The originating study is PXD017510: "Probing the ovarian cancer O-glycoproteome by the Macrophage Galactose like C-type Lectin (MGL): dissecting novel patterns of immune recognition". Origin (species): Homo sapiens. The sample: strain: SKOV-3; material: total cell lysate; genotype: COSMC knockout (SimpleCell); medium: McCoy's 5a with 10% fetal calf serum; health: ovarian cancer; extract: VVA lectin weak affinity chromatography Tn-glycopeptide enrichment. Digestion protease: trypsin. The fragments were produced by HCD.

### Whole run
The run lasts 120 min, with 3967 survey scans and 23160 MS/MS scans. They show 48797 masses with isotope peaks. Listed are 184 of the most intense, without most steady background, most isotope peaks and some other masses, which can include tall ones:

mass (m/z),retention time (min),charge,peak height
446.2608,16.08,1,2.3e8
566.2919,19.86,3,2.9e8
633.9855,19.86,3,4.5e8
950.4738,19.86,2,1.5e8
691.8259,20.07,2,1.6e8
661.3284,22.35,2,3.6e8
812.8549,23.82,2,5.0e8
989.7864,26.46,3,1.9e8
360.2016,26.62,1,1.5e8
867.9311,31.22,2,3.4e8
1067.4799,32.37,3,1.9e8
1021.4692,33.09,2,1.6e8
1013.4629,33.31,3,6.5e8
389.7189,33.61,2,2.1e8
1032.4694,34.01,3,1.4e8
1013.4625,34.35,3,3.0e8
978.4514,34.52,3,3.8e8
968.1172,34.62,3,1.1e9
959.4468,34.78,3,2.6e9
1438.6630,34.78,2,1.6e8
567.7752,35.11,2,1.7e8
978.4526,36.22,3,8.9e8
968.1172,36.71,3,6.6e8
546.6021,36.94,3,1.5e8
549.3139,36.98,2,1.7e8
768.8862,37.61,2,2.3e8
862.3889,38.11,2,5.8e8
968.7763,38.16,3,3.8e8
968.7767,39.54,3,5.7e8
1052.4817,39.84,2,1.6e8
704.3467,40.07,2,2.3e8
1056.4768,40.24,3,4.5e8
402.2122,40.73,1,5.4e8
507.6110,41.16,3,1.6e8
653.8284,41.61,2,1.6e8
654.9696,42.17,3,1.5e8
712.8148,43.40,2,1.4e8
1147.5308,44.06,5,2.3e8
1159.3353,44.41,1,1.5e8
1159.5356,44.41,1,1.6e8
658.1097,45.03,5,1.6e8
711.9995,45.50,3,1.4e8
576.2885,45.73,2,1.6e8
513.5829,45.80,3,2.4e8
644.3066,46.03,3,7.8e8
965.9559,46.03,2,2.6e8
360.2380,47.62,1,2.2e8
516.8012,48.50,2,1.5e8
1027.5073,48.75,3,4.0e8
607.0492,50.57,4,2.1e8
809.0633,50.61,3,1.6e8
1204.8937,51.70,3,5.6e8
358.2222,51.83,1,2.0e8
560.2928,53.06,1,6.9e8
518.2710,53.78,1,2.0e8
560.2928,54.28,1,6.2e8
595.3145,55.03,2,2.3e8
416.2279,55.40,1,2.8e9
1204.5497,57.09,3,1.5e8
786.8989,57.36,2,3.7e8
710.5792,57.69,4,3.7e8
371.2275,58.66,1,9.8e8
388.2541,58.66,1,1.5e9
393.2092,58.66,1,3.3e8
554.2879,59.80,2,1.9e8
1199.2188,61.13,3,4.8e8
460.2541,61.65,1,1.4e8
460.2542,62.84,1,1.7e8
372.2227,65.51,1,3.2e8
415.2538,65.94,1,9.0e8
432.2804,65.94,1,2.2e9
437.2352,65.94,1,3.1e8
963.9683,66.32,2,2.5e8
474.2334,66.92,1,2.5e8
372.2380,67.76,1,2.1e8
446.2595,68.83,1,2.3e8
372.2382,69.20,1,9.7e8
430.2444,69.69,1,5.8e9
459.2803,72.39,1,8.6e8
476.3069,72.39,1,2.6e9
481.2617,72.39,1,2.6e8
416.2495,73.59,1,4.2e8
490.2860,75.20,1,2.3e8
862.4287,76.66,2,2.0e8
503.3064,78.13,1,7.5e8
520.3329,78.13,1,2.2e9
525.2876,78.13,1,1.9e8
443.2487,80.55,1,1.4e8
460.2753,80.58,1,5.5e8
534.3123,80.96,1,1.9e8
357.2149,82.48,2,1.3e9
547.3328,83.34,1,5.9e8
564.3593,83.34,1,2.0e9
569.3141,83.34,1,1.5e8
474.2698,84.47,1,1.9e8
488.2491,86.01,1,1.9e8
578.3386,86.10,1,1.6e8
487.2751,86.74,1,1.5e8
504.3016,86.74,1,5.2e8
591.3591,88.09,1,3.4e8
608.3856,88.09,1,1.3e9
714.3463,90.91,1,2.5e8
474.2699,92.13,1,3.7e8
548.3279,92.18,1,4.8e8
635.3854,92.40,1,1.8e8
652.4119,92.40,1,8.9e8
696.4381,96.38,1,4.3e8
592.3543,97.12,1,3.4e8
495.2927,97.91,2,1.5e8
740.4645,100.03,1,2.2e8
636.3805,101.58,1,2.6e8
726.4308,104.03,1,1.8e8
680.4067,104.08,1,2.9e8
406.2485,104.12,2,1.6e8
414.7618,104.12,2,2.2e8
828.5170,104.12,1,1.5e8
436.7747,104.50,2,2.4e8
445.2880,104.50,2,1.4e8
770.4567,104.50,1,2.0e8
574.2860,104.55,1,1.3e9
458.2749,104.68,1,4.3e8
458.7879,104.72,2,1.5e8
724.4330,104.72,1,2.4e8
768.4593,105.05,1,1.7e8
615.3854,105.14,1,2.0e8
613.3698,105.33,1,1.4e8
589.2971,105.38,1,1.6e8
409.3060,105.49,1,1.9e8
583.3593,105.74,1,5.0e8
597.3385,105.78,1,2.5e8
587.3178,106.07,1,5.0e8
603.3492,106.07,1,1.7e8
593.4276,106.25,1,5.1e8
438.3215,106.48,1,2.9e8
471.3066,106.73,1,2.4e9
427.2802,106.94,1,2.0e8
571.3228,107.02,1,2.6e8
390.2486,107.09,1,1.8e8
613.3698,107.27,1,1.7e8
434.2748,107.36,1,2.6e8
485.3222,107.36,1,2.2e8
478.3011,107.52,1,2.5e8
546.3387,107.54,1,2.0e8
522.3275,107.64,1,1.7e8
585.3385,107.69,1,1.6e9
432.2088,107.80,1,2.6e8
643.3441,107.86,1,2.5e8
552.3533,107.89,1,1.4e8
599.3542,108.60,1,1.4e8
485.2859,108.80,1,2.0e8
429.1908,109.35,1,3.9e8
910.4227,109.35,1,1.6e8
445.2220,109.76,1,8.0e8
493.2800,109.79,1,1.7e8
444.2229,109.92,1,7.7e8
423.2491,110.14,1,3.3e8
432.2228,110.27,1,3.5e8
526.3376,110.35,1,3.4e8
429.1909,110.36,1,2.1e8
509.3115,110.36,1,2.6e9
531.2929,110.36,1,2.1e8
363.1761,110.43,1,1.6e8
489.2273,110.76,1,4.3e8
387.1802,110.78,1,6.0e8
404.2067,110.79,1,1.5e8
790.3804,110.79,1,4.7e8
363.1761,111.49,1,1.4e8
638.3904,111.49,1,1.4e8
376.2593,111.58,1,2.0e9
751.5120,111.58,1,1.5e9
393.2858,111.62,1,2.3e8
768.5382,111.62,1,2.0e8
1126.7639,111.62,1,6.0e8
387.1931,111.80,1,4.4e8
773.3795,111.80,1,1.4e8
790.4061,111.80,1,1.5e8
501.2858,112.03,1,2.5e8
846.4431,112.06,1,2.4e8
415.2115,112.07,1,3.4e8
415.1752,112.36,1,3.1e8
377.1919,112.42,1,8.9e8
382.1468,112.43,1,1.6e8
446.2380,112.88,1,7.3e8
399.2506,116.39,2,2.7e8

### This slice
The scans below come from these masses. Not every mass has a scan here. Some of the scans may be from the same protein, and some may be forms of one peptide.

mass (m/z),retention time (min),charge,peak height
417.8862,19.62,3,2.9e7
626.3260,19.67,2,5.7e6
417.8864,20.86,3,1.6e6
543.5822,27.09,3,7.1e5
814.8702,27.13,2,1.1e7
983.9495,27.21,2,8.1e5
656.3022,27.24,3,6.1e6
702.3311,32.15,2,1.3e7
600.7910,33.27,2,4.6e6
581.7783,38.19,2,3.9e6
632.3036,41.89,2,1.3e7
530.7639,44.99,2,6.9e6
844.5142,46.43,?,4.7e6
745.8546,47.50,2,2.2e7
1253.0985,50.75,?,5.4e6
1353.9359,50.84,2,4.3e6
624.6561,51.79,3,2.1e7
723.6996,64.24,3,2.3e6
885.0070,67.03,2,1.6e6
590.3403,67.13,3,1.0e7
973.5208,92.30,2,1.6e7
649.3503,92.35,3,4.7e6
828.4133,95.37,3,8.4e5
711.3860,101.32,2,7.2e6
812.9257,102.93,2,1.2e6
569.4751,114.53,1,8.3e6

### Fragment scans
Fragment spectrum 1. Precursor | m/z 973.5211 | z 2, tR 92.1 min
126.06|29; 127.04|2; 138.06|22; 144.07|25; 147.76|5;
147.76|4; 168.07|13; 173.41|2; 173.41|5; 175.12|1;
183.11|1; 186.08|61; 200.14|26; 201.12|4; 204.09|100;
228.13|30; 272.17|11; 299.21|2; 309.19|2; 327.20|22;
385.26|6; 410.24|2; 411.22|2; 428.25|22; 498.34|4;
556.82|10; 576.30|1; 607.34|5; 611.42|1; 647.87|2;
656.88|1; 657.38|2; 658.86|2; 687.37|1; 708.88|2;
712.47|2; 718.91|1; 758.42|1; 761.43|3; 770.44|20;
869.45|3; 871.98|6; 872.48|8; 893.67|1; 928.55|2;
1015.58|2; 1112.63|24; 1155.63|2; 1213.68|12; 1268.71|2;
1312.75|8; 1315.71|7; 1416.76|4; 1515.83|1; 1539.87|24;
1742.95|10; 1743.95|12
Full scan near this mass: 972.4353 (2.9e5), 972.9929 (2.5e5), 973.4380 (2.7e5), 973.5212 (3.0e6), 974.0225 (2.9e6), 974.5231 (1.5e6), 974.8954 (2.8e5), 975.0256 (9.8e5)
Potential peptides: {"NIVTPSSETILLPR with O-linked sugar of composition HexNAc2 (+406.159 Da) (unlocalised)": 0.90}
Source protein: Matrix-remodeling-associated protein 5 (MXRA5, Q9NR99)
Peak assignments:
HexNAc fragment oxonium: 138.06
HexNAc fragment oxonium: 144.07
HexNAc-2H2O oxonium: 168.07
y1: 175.12
internal VT-18: 183.11
HexNAc-H2O oxonium: 186.08
a2: 200.14
internal VT: 201.12
HexNAc oxonium: 204.09
b2: 228.13
y2: 272.17
a3: 299.21
b3-18: 309.19
b3: 327.20
y3: 385.26
b4-18: 410.24
b4-17: 411.22
b4: 428.25
y4: 498.34
y10^2+: 556.82
y11^2+: 607.34
y5: 611.42
y12-18^2+: 647.87
y12^2+: 656.88
y12^2+ isotope: 657.38
y6: 712.47
Y0^2+: 770.44
Y1^2+: 871.98
Y1^2+ isotope: 872.48
y8: 928.55
y9: 1015.58
y10: 1112.63
b11: 1155.63
y11: 1213.68
b12: 1268.71
y12: 1312.75
Y0: 1539.87
Y1: 1742.95
Y1 isotope: 1743.95

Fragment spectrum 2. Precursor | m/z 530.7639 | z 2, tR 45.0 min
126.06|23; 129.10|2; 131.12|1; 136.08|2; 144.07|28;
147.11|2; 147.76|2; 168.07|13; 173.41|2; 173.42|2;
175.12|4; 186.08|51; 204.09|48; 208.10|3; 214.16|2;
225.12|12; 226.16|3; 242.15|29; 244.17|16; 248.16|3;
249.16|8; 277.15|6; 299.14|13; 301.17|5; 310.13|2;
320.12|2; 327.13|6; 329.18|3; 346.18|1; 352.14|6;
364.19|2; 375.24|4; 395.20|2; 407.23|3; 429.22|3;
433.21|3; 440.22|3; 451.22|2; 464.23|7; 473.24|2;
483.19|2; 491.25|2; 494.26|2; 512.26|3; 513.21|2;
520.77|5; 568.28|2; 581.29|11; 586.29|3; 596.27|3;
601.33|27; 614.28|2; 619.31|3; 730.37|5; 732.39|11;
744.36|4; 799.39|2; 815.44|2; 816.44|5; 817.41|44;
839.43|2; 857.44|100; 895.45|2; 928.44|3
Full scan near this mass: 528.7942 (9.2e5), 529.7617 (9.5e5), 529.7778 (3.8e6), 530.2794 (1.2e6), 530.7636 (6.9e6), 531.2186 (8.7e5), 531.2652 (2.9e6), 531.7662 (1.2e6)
Potential peptides: not identified

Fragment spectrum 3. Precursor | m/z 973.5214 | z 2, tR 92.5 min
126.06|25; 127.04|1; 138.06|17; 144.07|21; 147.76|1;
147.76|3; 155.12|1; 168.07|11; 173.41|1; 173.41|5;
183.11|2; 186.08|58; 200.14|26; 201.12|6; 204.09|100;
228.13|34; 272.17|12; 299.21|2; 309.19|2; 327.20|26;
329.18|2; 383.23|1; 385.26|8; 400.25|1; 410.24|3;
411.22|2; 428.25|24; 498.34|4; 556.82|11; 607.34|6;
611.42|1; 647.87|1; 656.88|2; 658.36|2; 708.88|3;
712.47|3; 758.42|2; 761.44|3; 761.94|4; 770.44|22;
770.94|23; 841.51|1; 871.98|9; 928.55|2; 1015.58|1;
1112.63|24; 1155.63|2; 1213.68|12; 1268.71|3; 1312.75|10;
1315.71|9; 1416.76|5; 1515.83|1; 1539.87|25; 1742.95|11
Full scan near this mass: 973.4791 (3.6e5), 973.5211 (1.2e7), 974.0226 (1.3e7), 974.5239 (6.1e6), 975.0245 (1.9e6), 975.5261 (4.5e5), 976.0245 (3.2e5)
Potential peptides: {"NIVTPSSETILLPR, carrying O-linked sugar of composition HexNAc2 (+406.159 Da) at an undetermined site": 0.90}
Source protein: Matrix-remodeling-associated protein 5 (MXRA5, Q9NR99)
Peak assignments:
HexNAc fragment oxonium: 138.06
HexNAc fragment oxonium: 144.07
HexNAc-2H2O oxonium: 168.07
internal VT-18: 183.11
HexNAc-H2O oxonium: 186.08
a2: 200.14
internal VT: 201.12
HexNAc oxonium: 204.09
b2: 228.13
y2: 272.17
a3: 299.21
b3-18: 309.19
b3: 327.20
y3: 385.26
a4: 400.25
b4-18: 410.24
b4-17: 411.22
b4: 428.25
y4: 498.34
y10^2+: 556.82
y11^2+: 607.34
y5: 611.42
y12-18^2+: 647.87
y12^2+: 656.88
y6: 712.47
Y0^2+: 770.44
Y0^2+ isotope: 770.94
y7: 841.51
Y1^2+: 871.98
y8: 928.55
y9: 1015.58
y10: 1112.63
b11: 1155.63
y11: 1213.68
b12: 1268.71
y12: 1312.75
Y0: 1539.87
Y1: 1742.95

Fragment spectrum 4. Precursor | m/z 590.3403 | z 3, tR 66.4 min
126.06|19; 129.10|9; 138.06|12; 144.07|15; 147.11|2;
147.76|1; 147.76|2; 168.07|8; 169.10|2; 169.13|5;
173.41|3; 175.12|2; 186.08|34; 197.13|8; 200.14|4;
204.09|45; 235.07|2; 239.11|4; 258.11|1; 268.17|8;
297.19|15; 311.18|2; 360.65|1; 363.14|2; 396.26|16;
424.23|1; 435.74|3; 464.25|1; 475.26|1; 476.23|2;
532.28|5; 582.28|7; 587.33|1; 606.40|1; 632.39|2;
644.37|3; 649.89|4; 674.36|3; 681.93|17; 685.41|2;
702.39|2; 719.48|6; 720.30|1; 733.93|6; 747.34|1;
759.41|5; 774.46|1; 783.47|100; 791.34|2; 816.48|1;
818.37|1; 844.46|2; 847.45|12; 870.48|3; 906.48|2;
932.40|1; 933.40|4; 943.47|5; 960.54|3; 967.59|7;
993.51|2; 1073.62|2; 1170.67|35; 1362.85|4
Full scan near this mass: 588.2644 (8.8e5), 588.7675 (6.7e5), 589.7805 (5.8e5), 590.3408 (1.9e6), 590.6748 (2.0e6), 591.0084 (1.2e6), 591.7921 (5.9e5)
Potential peptides: {"VPAKPILPTATVR with O-linked sugar of composition HexNAc2 (+406.159 Da); the site is not settled": 0.90}
Source protein: Matrix-remodeling-associated protein 5 (MXRA5, Q9NR99)
Peak assignments:
HexNAc fragment oxonium: 138.06
HexNAc fragment oxonium: 144.07
HexNAc-2H2O oxonium: 168.07
internal PA: 169.10
a2: 169.13
y1: 175.12
HexNAc-H2O oxonium: 186.08
b2: 197.13
internal AK: 200.14
HexNAc oxonium: 204.09
b3: 268.17
internal PAK: 297.19
b4: 396.26
b6: 606.40
y12^2+: 632.39
y6: 644.37
Y0^2+: 681.93
b7: 719.48
Y1^2+: 783.47
y9: 967.59
Y0: 1362.85

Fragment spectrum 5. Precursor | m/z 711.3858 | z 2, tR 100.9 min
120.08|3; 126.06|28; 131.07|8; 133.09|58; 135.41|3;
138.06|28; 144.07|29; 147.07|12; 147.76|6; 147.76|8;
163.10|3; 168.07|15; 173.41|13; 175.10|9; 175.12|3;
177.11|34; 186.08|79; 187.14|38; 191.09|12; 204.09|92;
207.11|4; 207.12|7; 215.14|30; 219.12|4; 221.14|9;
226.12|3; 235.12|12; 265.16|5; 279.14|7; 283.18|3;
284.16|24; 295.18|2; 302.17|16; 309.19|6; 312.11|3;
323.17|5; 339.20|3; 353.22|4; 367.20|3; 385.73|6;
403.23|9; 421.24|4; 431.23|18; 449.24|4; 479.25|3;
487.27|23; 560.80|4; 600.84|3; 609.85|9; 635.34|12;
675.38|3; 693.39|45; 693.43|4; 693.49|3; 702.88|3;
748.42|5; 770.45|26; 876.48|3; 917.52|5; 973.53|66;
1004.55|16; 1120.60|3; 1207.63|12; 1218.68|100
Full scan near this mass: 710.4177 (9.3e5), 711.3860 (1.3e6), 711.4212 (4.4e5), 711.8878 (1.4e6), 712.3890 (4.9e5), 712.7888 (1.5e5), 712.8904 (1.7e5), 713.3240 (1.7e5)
Potential peptides: {"TLSFPQLGVTR, carrying O-linked sugar of composition HexNAc1 (+203.079 Da) at an undetermined site": 0.90}
Source protein: Matrix-remodeling-associated protein 5 (MXRA5, Q9NR99)
Peak assignments:
immonium F: 120.08
HexNAc fragment oxonium: 138.06
HexNAc fragment oxonium: 144.07
HexNAc-2H2O oxonium: 168.07
y1: 175.12
HexNAc-H2O oxonium: 186.08
a2: 187.14
HexNAc oxonium: 204.09
b2: 215.14
internal PQ: 226.12
b3-18: 284.16
b3: 302.17
internal PQL: 339.20
y7^2+: 385.73
a4: 421.24
b4-18: 431.23
b4: 449.24
Y0^2+: 609.85
y7: 770.45
y8: 917.52
y9: 1004.55
Y0: 1218.68

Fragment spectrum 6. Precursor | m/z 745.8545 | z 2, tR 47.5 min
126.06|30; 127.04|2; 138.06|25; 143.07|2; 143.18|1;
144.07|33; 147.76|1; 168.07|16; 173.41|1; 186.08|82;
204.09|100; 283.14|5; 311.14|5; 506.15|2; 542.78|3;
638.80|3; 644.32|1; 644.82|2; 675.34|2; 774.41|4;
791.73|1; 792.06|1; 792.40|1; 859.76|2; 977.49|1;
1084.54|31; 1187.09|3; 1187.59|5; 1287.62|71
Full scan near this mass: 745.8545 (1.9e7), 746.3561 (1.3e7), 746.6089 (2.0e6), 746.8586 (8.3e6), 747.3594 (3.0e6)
Potential peptides: no confident match

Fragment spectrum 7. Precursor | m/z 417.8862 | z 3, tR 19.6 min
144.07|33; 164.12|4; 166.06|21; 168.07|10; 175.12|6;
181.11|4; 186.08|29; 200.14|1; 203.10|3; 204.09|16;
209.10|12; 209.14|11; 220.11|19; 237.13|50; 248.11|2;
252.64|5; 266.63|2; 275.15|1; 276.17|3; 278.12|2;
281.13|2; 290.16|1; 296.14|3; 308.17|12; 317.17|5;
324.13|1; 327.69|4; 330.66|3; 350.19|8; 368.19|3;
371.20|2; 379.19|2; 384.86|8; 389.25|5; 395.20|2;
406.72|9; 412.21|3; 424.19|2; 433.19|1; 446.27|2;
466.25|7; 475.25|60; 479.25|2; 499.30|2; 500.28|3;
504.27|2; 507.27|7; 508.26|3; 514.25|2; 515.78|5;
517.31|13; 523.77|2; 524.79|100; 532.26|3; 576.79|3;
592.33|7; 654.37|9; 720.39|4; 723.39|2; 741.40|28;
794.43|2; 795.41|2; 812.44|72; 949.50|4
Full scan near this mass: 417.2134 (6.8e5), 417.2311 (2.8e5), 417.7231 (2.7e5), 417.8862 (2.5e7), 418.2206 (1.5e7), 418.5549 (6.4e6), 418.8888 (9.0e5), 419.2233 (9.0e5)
Potential peptides: no confident match

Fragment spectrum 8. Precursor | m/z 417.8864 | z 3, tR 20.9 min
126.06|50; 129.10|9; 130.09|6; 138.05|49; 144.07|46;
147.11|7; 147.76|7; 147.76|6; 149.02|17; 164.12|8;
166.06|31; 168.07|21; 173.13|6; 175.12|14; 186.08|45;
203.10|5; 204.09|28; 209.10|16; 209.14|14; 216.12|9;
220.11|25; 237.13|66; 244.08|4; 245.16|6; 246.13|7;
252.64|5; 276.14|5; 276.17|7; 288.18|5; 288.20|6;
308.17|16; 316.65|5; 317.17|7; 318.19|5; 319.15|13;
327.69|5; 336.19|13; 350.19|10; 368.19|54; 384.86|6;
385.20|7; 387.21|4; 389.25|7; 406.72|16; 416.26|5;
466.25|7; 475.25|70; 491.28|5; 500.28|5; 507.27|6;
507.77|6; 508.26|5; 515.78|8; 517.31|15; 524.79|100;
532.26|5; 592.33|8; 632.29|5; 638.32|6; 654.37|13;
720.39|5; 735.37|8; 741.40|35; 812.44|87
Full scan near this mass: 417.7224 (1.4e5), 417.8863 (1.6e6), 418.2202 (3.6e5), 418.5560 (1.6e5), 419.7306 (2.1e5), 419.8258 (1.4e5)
Potential peptides: {"VHASHQLTR and O-linked sugar of composition HexNAc1 (+203.079 Da), position not fixed by the fragments": 0.90}
Source protein: Matrix-remodeling-associated protein 5 (MXRA5, Q9NR99)
Peak assignments:
HexNAc fragment oxonium: 138.05
HexNAc fragment oxonium: 144.07
HexNAc-2H2O oxonium: 168.07
y1: 175.12
HexNAc-H2O oxonium: 186.08
HexNAc oxonium: 204.09
internal HA: 209.10
a2: 209.14
b2: 237.13
y2: 276.17
b3: 308.17
y8^3+: 317.17
y5^2+: 327.69
Y0^3+: 350.19
b7^2+: 387.21
y3: 389.25
y7^2+: 406.72
y8-18^2+: 466.25
y8^2+: 475.25
y4-17: 500.28
y4: 517.31
Y0^2+: 524.79
b5: 532.26
y5: 654.37
y6: 741.40
y7: 812.44

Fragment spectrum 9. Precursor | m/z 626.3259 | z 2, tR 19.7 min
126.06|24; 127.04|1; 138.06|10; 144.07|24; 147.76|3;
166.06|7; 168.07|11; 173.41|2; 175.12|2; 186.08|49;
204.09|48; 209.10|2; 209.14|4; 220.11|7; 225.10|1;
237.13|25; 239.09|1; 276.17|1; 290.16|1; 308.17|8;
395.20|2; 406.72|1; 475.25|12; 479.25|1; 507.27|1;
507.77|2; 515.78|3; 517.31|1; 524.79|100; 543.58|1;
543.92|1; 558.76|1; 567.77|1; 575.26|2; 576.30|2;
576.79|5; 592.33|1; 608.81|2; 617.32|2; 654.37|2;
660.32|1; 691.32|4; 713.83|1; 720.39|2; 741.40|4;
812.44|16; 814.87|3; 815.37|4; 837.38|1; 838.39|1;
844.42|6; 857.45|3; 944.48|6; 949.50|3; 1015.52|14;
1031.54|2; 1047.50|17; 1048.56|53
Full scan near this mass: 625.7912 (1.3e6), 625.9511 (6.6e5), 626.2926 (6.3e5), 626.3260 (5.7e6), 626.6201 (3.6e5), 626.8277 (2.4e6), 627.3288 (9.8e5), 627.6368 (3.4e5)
Potential peptides: {"VHASHQLTR, carrying O-linked sugar of composition HexNAc1 (+203.079 Da) at an undetermined site": 0.90}
Source protein: Matrix-remodeling-associated protein 5 (MXRA5, Q9NR99)
Peak assignments:
HexNAc fragment oxonium: 138.06
HexNAc fragment oxonium: 144.07
HexNAc-2H2O oxonium: 168.07
y1: 175.12
HexNAc-H2O oxonium: 186.08
HexNAc oxonium: 204.09
internal HA: 209.10
a2: 209.14
internal SH: 225.10
b2: 237.13
y2: 276.17
b3-18: 290.16
b3: 308.17
b4: 395.20
y7^2+: 406.72
y8^2+: 475.25
y4: 517.31
Y0^2+: 524.79
y5: 654.37
b6: 660.32
y6: 741.40
y7: 812.44
y8: 949.50
Y0: 1048.56

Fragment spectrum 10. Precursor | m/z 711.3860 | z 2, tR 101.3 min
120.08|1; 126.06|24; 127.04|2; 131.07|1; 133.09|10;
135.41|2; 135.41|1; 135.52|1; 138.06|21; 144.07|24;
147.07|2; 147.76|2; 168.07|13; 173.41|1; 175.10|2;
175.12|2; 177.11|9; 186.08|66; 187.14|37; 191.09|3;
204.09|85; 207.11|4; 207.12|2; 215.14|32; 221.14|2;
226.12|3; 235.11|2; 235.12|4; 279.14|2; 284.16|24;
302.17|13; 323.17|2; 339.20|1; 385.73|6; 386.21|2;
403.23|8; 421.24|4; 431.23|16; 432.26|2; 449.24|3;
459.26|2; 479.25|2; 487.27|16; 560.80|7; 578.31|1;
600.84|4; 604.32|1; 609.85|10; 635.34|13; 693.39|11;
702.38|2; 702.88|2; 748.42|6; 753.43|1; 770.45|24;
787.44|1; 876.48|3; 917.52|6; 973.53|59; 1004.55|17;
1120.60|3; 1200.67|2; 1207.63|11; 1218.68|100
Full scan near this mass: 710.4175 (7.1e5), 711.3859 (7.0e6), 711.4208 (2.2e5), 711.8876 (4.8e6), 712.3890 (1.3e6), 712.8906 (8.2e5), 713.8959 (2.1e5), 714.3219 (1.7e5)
Potential peptides: {"TLSFPQLGVTR + O-linked sugar of composition HexNAc1 (+203.079 Da) (site open)": 0.90}
Source protein: Matrix-remodeling-associated protein 5 (MXRA5, Q9NR99)
Peak assignments:
immonium F: 120.08
HexNAc fragment oxonium: 138.06
HexNAc fragment oxonium: 144.07
HexNAc-2H2O oxonium: 168.07
y1: 175.12
HexNAc-H2O oxonium: 186.08
a2: 187.14
HexNAc oxonium: 204.09
internal SF-28: 207.11
b2: 215.14
internal PQ: 226.12
internal SF: 235.11
b3-18: 284.16
b3: 302.17
internal PQL: 339.20
y7^2+: 385.73
a4: 421.24
b4-18: 431.23
y4: 432.26
b4: 449.24
y8^2+: 459.26
Y0^2+: 609.85
y7-17: 753.43
y7: 770.45
b7: 787.44
y8: 917.52
y9: 1004.55
Y0: 1218.68

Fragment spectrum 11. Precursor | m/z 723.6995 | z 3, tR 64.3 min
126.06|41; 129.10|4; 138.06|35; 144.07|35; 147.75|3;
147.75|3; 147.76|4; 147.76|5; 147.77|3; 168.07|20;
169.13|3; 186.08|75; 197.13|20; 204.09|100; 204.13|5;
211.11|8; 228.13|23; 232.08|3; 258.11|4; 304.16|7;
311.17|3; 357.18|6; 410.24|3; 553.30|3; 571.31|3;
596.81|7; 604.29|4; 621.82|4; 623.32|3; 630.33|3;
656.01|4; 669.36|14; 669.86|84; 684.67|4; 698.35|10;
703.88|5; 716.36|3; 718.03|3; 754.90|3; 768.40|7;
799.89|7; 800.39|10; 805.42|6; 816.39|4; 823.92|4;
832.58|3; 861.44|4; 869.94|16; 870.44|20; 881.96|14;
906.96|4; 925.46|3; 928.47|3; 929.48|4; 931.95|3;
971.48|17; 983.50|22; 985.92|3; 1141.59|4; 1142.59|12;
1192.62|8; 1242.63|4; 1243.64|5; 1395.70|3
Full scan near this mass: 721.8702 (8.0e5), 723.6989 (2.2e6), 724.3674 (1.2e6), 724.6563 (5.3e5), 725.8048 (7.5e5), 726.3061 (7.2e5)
Potential peptides: no confident match

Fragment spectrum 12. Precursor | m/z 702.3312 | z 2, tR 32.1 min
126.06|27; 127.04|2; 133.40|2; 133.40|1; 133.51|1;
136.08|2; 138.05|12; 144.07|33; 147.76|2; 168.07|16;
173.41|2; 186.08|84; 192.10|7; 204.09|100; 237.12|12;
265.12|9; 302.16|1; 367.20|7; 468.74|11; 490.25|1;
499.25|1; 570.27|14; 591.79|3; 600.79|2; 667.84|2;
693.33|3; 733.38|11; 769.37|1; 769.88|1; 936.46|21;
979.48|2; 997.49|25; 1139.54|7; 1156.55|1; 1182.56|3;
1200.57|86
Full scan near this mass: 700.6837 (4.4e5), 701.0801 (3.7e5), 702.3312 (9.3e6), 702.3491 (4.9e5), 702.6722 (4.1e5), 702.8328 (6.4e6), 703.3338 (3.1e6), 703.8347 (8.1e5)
Potential peptides: no reliable match

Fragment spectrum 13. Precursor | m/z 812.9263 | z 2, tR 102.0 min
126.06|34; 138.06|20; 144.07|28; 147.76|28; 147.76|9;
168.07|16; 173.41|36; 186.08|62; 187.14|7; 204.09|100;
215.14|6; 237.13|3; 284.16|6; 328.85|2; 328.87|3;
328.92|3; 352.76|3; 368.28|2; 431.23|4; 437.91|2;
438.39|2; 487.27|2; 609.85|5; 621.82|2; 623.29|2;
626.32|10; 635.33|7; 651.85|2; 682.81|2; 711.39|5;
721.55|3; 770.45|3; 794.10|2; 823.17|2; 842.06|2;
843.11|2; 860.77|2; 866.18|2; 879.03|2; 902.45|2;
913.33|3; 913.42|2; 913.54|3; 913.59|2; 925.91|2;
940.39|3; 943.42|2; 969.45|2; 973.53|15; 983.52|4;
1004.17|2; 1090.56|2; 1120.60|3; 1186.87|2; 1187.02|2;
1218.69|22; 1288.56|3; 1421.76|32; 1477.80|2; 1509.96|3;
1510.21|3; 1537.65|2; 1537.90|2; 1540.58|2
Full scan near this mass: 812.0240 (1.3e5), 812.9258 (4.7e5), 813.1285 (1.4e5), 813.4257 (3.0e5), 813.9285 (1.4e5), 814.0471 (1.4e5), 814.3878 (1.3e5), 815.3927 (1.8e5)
Potential peptides: {"TLS[HexNAc]FPQLGVT[HexNAc]R": 0.25}
Source protein: Matrix-remodeling-associated protein 5 (MXRA5, Q9NR99), if the peptide is right
Peak assignments:
a2: 187.14
b2: 215.14
y7^2+: 487.27
y4: 635.33
y7: 973.53
y8: 1120.60

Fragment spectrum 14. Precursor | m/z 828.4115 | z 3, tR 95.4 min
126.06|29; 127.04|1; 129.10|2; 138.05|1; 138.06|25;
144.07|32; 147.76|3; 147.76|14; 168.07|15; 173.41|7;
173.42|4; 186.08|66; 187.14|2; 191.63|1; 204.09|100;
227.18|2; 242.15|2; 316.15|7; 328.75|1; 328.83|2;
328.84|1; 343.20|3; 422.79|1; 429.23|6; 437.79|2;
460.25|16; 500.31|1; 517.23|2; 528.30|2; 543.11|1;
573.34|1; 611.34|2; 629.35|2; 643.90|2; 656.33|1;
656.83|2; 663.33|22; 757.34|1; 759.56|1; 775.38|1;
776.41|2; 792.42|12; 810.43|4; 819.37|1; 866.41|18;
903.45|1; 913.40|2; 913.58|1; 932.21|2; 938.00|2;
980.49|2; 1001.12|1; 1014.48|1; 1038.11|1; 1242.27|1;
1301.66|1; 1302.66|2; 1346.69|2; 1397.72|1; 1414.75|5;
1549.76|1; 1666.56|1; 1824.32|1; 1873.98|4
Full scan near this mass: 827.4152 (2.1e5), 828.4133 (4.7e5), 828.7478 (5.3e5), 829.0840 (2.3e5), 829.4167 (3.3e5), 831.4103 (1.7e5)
Potential peptides: unknown

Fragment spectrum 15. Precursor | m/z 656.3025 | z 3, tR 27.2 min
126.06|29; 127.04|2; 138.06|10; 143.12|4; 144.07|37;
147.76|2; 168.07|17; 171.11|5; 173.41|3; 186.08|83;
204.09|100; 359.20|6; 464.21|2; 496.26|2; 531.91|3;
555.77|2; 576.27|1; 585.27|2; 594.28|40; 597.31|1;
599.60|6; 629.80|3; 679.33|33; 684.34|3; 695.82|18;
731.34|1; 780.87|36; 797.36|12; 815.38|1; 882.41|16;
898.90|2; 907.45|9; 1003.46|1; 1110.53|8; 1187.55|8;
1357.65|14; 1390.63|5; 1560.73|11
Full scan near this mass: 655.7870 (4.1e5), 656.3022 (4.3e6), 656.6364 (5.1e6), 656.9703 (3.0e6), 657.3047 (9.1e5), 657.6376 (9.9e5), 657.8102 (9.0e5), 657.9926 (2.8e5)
Potential peptides: {"VAPSSTMSTHPSR with O-linked sugar of composition HexNAc3 (+609.238 Da) (unlocalised)": 0.90}
Source protein: Matrix-remodeling-associated protein 5 (MXRA5, Q9NR99)
Peak assignments:
HexNAc fragment oxonium: 138.06
a2: 143.12
HexNAc fragment oxonium: 144.07
HexNAc-2H2O oxonium: 168.07
b2: 171.11
HexNAc-H2O oxonium: 186.08
HexNAc oxonium: 204.09
y3: 359.20
y4: 496.26
y11-18^2+: 585.27
y11^2+: 594.28
y5: 597.31
y12^2+: 629.80
Y0^2+: 679.33
y6: 684.34
Y1^2+: 780.87
y7: 815.38
y9: 1003.46
y11: 1187.55
Y0: 1357.65
Y1: 1560.73

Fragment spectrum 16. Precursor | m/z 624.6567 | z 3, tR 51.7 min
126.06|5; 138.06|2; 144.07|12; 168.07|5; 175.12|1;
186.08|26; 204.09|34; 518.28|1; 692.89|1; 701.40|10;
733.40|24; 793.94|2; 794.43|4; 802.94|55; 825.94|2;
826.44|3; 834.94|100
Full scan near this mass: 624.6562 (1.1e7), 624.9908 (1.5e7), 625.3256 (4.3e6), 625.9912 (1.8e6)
Potential peptides: no confident match

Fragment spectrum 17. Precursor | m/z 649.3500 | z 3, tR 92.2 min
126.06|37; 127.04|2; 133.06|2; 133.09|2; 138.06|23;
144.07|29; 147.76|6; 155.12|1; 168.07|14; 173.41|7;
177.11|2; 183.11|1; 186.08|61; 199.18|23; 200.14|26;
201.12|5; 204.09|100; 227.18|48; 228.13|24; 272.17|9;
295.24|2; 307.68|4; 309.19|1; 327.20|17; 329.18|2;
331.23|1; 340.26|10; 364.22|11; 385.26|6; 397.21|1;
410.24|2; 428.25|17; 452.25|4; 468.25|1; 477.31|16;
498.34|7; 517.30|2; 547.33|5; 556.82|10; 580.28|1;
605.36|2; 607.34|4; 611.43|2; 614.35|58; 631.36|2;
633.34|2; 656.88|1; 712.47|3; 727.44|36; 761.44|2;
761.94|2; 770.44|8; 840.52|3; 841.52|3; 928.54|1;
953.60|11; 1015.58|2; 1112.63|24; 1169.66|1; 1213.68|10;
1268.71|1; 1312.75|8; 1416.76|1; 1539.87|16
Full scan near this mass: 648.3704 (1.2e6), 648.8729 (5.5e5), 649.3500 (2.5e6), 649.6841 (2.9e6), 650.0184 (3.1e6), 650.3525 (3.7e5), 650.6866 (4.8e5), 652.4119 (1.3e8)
Potential peptides: {"NIVTPSSETILLPR plus O-linked sugar of composition HexNAc2 (+406.159 Da), site not determined": 0.90}
Source protein: Matrix-remodeling-associated protein 5 (MXRA5, Q9NR99)
Peak assignments:
HexNAc fragment oxonium: 138.06
HexNAc fragment oxonium: 144.07
HexNAc-2H2O oxonium: 168.07
internal VT-18: 183.11
HexNAc-H2O oxonium: 186.08
internal IL-28: 199.18
a2: 200.14
internal VT: 201.12
HexNAc oxonium: 204.09
internal IL: 227.18
b2: 228.13
y2: 272.17
b3-18: 309.19
b3: 327.20
internal ILL: 340.26
y3: 385.26
b4-18: 410.24
b4: 428.25
y4: 498.34
y10^2+: 556.82
y11^2+: 607.34
y5: 611.43
y12^2+: 656.88
y6: 712.47
Y0^2+: 770.44
y7: 841.52
y8: 928.54
y9: 1015.58
y10: 1112.63
y11: 1213.68
b12: 1268.71
y12: 1312.75
Y0: 1539.87

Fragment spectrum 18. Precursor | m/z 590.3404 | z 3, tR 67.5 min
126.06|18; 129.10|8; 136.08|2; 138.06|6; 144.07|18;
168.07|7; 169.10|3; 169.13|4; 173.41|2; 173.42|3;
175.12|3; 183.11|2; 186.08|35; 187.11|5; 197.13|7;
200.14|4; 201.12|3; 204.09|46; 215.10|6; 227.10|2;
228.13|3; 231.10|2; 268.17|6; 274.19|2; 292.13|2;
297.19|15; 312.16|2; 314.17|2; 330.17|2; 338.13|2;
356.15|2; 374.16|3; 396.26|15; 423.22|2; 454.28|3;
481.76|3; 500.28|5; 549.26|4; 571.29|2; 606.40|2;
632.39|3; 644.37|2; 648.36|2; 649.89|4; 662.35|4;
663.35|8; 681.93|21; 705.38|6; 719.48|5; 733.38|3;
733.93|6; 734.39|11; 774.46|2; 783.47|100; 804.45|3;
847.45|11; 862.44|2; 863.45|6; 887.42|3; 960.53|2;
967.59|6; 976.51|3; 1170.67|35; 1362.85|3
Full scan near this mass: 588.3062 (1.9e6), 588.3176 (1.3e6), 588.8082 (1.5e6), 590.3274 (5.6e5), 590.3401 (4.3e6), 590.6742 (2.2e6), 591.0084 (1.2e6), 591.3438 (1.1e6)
Potential peptides: {"VPAKPILPTATVR with O-linked sugar of composition HexNAc2 (+406.159 Da); the site is not settled": 0.90}
Source protein: Matrix-remodeling-associated protein 5 (MXRA5, Q9NR99)
Peak assignments:
HexNAc fragment oxonium: 138.06
HexNAc fragment oxonium: 144.07
HexNAc-2H2O oxonium: 168.07
internal PA: 169.10
a2: 169.13
y1: 175.12
internal TV-18: 183.11
HexNAc-H2O oxonium: 186.08
b2: 197.13
internal AK: 200.14
internal TV: 201.12
HexNAc oxonium: 204.09
b3: 268.17
y2: 274.19
internal PAK: 297.19
b4: 396.26
b6: 606.40
y12^2+: 632.39
y6: 644.37
Y0^2+: 681.93
b7: 719.48
Y1^2+: 783.47
y9: 967.59
Y0: 1362.85

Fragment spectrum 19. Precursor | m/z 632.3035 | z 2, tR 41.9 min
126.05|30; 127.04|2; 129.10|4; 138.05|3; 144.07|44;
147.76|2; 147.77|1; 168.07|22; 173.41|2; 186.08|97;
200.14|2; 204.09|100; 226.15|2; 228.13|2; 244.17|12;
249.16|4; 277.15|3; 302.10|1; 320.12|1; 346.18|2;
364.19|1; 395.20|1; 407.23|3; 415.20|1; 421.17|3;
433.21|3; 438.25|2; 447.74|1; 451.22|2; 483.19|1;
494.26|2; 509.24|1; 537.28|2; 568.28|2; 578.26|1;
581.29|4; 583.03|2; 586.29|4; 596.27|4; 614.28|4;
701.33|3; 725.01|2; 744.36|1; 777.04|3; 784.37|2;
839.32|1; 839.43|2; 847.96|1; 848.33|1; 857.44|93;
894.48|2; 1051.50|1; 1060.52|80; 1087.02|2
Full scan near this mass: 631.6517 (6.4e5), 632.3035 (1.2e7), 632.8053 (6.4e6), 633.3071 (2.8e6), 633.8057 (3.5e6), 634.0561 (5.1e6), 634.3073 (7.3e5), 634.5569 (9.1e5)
Potential peptides: none found

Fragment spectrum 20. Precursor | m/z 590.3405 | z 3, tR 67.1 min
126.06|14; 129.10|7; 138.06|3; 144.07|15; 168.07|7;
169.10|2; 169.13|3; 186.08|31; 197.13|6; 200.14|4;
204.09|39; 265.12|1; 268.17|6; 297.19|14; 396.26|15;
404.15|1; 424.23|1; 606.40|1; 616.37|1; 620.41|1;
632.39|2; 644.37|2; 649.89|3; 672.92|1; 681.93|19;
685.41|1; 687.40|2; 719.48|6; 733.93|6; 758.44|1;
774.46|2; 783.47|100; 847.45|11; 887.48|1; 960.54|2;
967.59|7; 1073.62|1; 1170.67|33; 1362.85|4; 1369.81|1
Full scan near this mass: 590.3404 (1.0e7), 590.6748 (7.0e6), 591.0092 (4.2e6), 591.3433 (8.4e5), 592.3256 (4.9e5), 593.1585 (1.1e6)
Potential peptides: unassigned

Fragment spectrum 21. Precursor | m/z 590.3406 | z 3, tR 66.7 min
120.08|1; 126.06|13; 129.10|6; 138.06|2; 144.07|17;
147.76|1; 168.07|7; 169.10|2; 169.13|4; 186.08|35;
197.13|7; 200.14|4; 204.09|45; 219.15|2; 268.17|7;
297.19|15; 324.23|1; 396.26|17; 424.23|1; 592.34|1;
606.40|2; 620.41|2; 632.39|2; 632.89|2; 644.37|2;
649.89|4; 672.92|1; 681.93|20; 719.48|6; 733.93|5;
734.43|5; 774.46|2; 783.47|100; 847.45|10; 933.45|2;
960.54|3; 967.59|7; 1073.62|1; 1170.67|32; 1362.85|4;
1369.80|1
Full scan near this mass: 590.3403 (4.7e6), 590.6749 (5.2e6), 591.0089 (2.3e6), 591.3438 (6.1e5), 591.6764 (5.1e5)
Potential peptides: no reliable match

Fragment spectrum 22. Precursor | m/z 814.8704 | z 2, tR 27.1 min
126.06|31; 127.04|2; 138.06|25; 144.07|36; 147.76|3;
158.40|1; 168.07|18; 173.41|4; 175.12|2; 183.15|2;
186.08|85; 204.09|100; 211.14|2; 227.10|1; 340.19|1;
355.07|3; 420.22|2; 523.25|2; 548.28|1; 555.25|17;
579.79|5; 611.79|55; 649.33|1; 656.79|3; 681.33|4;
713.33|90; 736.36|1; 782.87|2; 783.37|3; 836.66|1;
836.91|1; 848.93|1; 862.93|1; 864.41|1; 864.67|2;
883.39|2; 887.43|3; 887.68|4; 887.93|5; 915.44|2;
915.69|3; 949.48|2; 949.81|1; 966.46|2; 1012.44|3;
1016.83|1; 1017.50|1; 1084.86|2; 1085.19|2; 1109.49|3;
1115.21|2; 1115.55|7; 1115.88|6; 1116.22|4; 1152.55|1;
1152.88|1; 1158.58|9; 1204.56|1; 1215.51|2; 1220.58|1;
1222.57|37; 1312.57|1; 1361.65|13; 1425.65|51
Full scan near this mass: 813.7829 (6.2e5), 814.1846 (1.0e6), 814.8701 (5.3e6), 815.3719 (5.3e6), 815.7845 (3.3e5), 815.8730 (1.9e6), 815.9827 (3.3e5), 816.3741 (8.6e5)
Potential peptides: {"LPEM[Oxidation]STQSASR and O-linked sugar of composition HexNAc2 (+406.159 Da), position not fixed by the fragments": 0.90}
Source protein: Matrix-remodeling-associated protein 5 (MXRA5, Q9NR99)
Peak assignments:
HexNAc fragment oxonium: 138.06
HexNAc fragment oxonium: 144.07
HexNAc-2H2O oxonium: 168.07
y1: 175.12
a2: 183.15
HexNAc-H2O oxonium: 186.08
HexNAc oxonium: 204.09
b2: 211.14
internal PE: 227.10
b3: 340.19
y4: 420.22
y10-64^2+: 523.25
y5: 548.28
y10^2+: 555.25
Y0^2+: 611.79
y6: 649.33
Y1^2+: 713.33
y7: 736.36
prec-64^2+: 782.87
prec-64^2+ isotope: 783.37
y8: 883.39
y9: 1012.44
y10: 1109.49
Y0: 1222.57
Y1: 1425.65

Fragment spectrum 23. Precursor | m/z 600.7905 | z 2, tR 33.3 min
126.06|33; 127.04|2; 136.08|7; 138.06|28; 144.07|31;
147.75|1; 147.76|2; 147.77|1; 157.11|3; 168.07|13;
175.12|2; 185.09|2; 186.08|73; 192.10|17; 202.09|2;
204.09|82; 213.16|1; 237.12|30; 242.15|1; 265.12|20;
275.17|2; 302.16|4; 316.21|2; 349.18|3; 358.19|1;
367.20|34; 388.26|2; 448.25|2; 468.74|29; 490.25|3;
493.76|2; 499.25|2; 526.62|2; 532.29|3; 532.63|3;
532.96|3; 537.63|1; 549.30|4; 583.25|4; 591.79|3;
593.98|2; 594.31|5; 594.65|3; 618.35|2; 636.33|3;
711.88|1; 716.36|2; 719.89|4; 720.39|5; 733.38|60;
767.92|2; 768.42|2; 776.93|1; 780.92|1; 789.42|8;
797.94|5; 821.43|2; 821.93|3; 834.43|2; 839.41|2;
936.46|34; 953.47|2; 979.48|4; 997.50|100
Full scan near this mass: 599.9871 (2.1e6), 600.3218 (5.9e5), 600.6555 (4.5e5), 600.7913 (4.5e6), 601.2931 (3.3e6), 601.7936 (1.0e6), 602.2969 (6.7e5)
Potential peptides: {"YTPSTVSSR plus O-linked sugar of composition HexNAc1 (+203.079 Da), site not determined": 0.90}
Source protein: Matrix-remodeling-associated protein 5 (MXRA5, Q9NR99)
Peak assignments:
immonium Y: 136.08
HexNAc fragment oxonium: 138.06
HexNAc fragment oxonium: 144.07
y1-18: 157.11
HexNAc-2H2O oxonium: 168.07
y1: 175.12
internal PS: 185.09
HexNAc-H2O oxonium: 186.08
HexNAc oxonium: 204.09
a2: 237.12
b2: 265.12
y3: 349.18
y7-18^2+: 358.19
y7^2+: 367.20
y4: 448.25
Y0^2+: 499.25
y5: 549.30
y6: 636.33
y7-17: 716.36
y7: 733.38
y8: 834.43
Y0: 997.50

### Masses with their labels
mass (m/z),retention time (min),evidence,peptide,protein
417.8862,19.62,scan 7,unknown,-
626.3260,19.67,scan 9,"VHASHQLTR and O-linked sugar of composition HexNAc1 (+203.079 Da), position not fixed by the fragments",MXRA5
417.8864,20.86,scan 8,"VHASHQLTR and O-linked sugar of composition HexNAc1 (+203.079 Da), position not fixed by the fragments",MXRA5
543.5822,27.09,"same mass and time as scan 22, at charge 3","LPEM[Oxidation]STQSASR, carrying O-linked sugar of composition HexNAc2 (+406.159 Da) at an undetermined site",MXRA5
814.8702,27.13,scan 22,LPEM[Oxidation]STQSASR with O-linked sugar of composition HexNAc2 (+406.159 Da); the site is not settled,MXRA5
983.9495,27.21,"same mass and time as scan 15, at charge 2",VAPSSTMSTHPSR with O-linked sugar of composition HexNAc3 (+609.238 Da) (unlocalised),MXRA5
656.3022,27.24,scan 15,"VAPSSTMSTHPSR and O-linked sugar of composition HexNAc3 (+609.238 Da), position not fixed by the fragments",MXRA5
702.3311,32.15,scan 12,unknown,-
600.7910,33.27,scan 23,"YTPSTVSSR plus O-linked sugar of composition HexNAc1 (+203.079 Da), site not determined",MXRA5
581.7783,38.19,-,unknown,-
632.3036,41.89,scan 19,unknown,-
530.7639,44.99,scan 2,unknown,-
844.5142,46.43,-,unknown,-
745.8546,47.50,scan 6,unknown,-
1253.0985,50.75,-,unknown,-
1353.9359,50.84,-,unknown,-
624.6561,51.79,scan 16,unknown,-
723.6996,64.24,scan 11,unknown,-
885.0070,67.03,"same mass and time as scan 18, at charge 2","VPAKPILPTATVR and O-linked sugar of composition HexNAc2 (+406.159 Da), position not fixed by the fragments",MXRA5
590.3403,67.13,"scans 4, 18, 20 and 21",VPAKPILPTATVR + O-linked sugar of composition HexNAc2 (+406.159 Da) (site open),MXRA5
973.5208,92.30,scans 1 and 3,"NIVTPSSETILLPR, carrying O-linked sugar of composition HexNAc2 (+406.159 Da) at an undetermined site",MXRA5
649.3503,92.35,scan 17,NIVTPSSETILLPR with O-linked sugar of composition HexNAc2 (+406.159 Da) (unlocalised),MXRA5
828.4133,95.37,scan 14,unknown,-
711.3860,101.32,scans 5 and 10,TLSFPQLGVTR with O-linked sugar of composition HexNAc1 (+203.079 Da); the site is not settled,MXRA5
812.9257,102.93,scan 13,TLS[HexNAc]FPQLGVT[HexNAc]R (only a guess),"MXRA5, if the peptide is right"
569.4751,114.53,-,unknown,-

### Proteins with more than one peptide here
- Scans 1, 3, 4, 5, 8, 9, 10, 15, 17, 18, 22 and 23: 7 peptides of Matrix-remodeling-associated protein 5 (MXRA5, Q9NR99). These scans cover residues 1136-1148, 1243-1251, 1267-1280, 1599-1631 and 1737-1747 of its 2828 residues. Scan 13 may belong here too.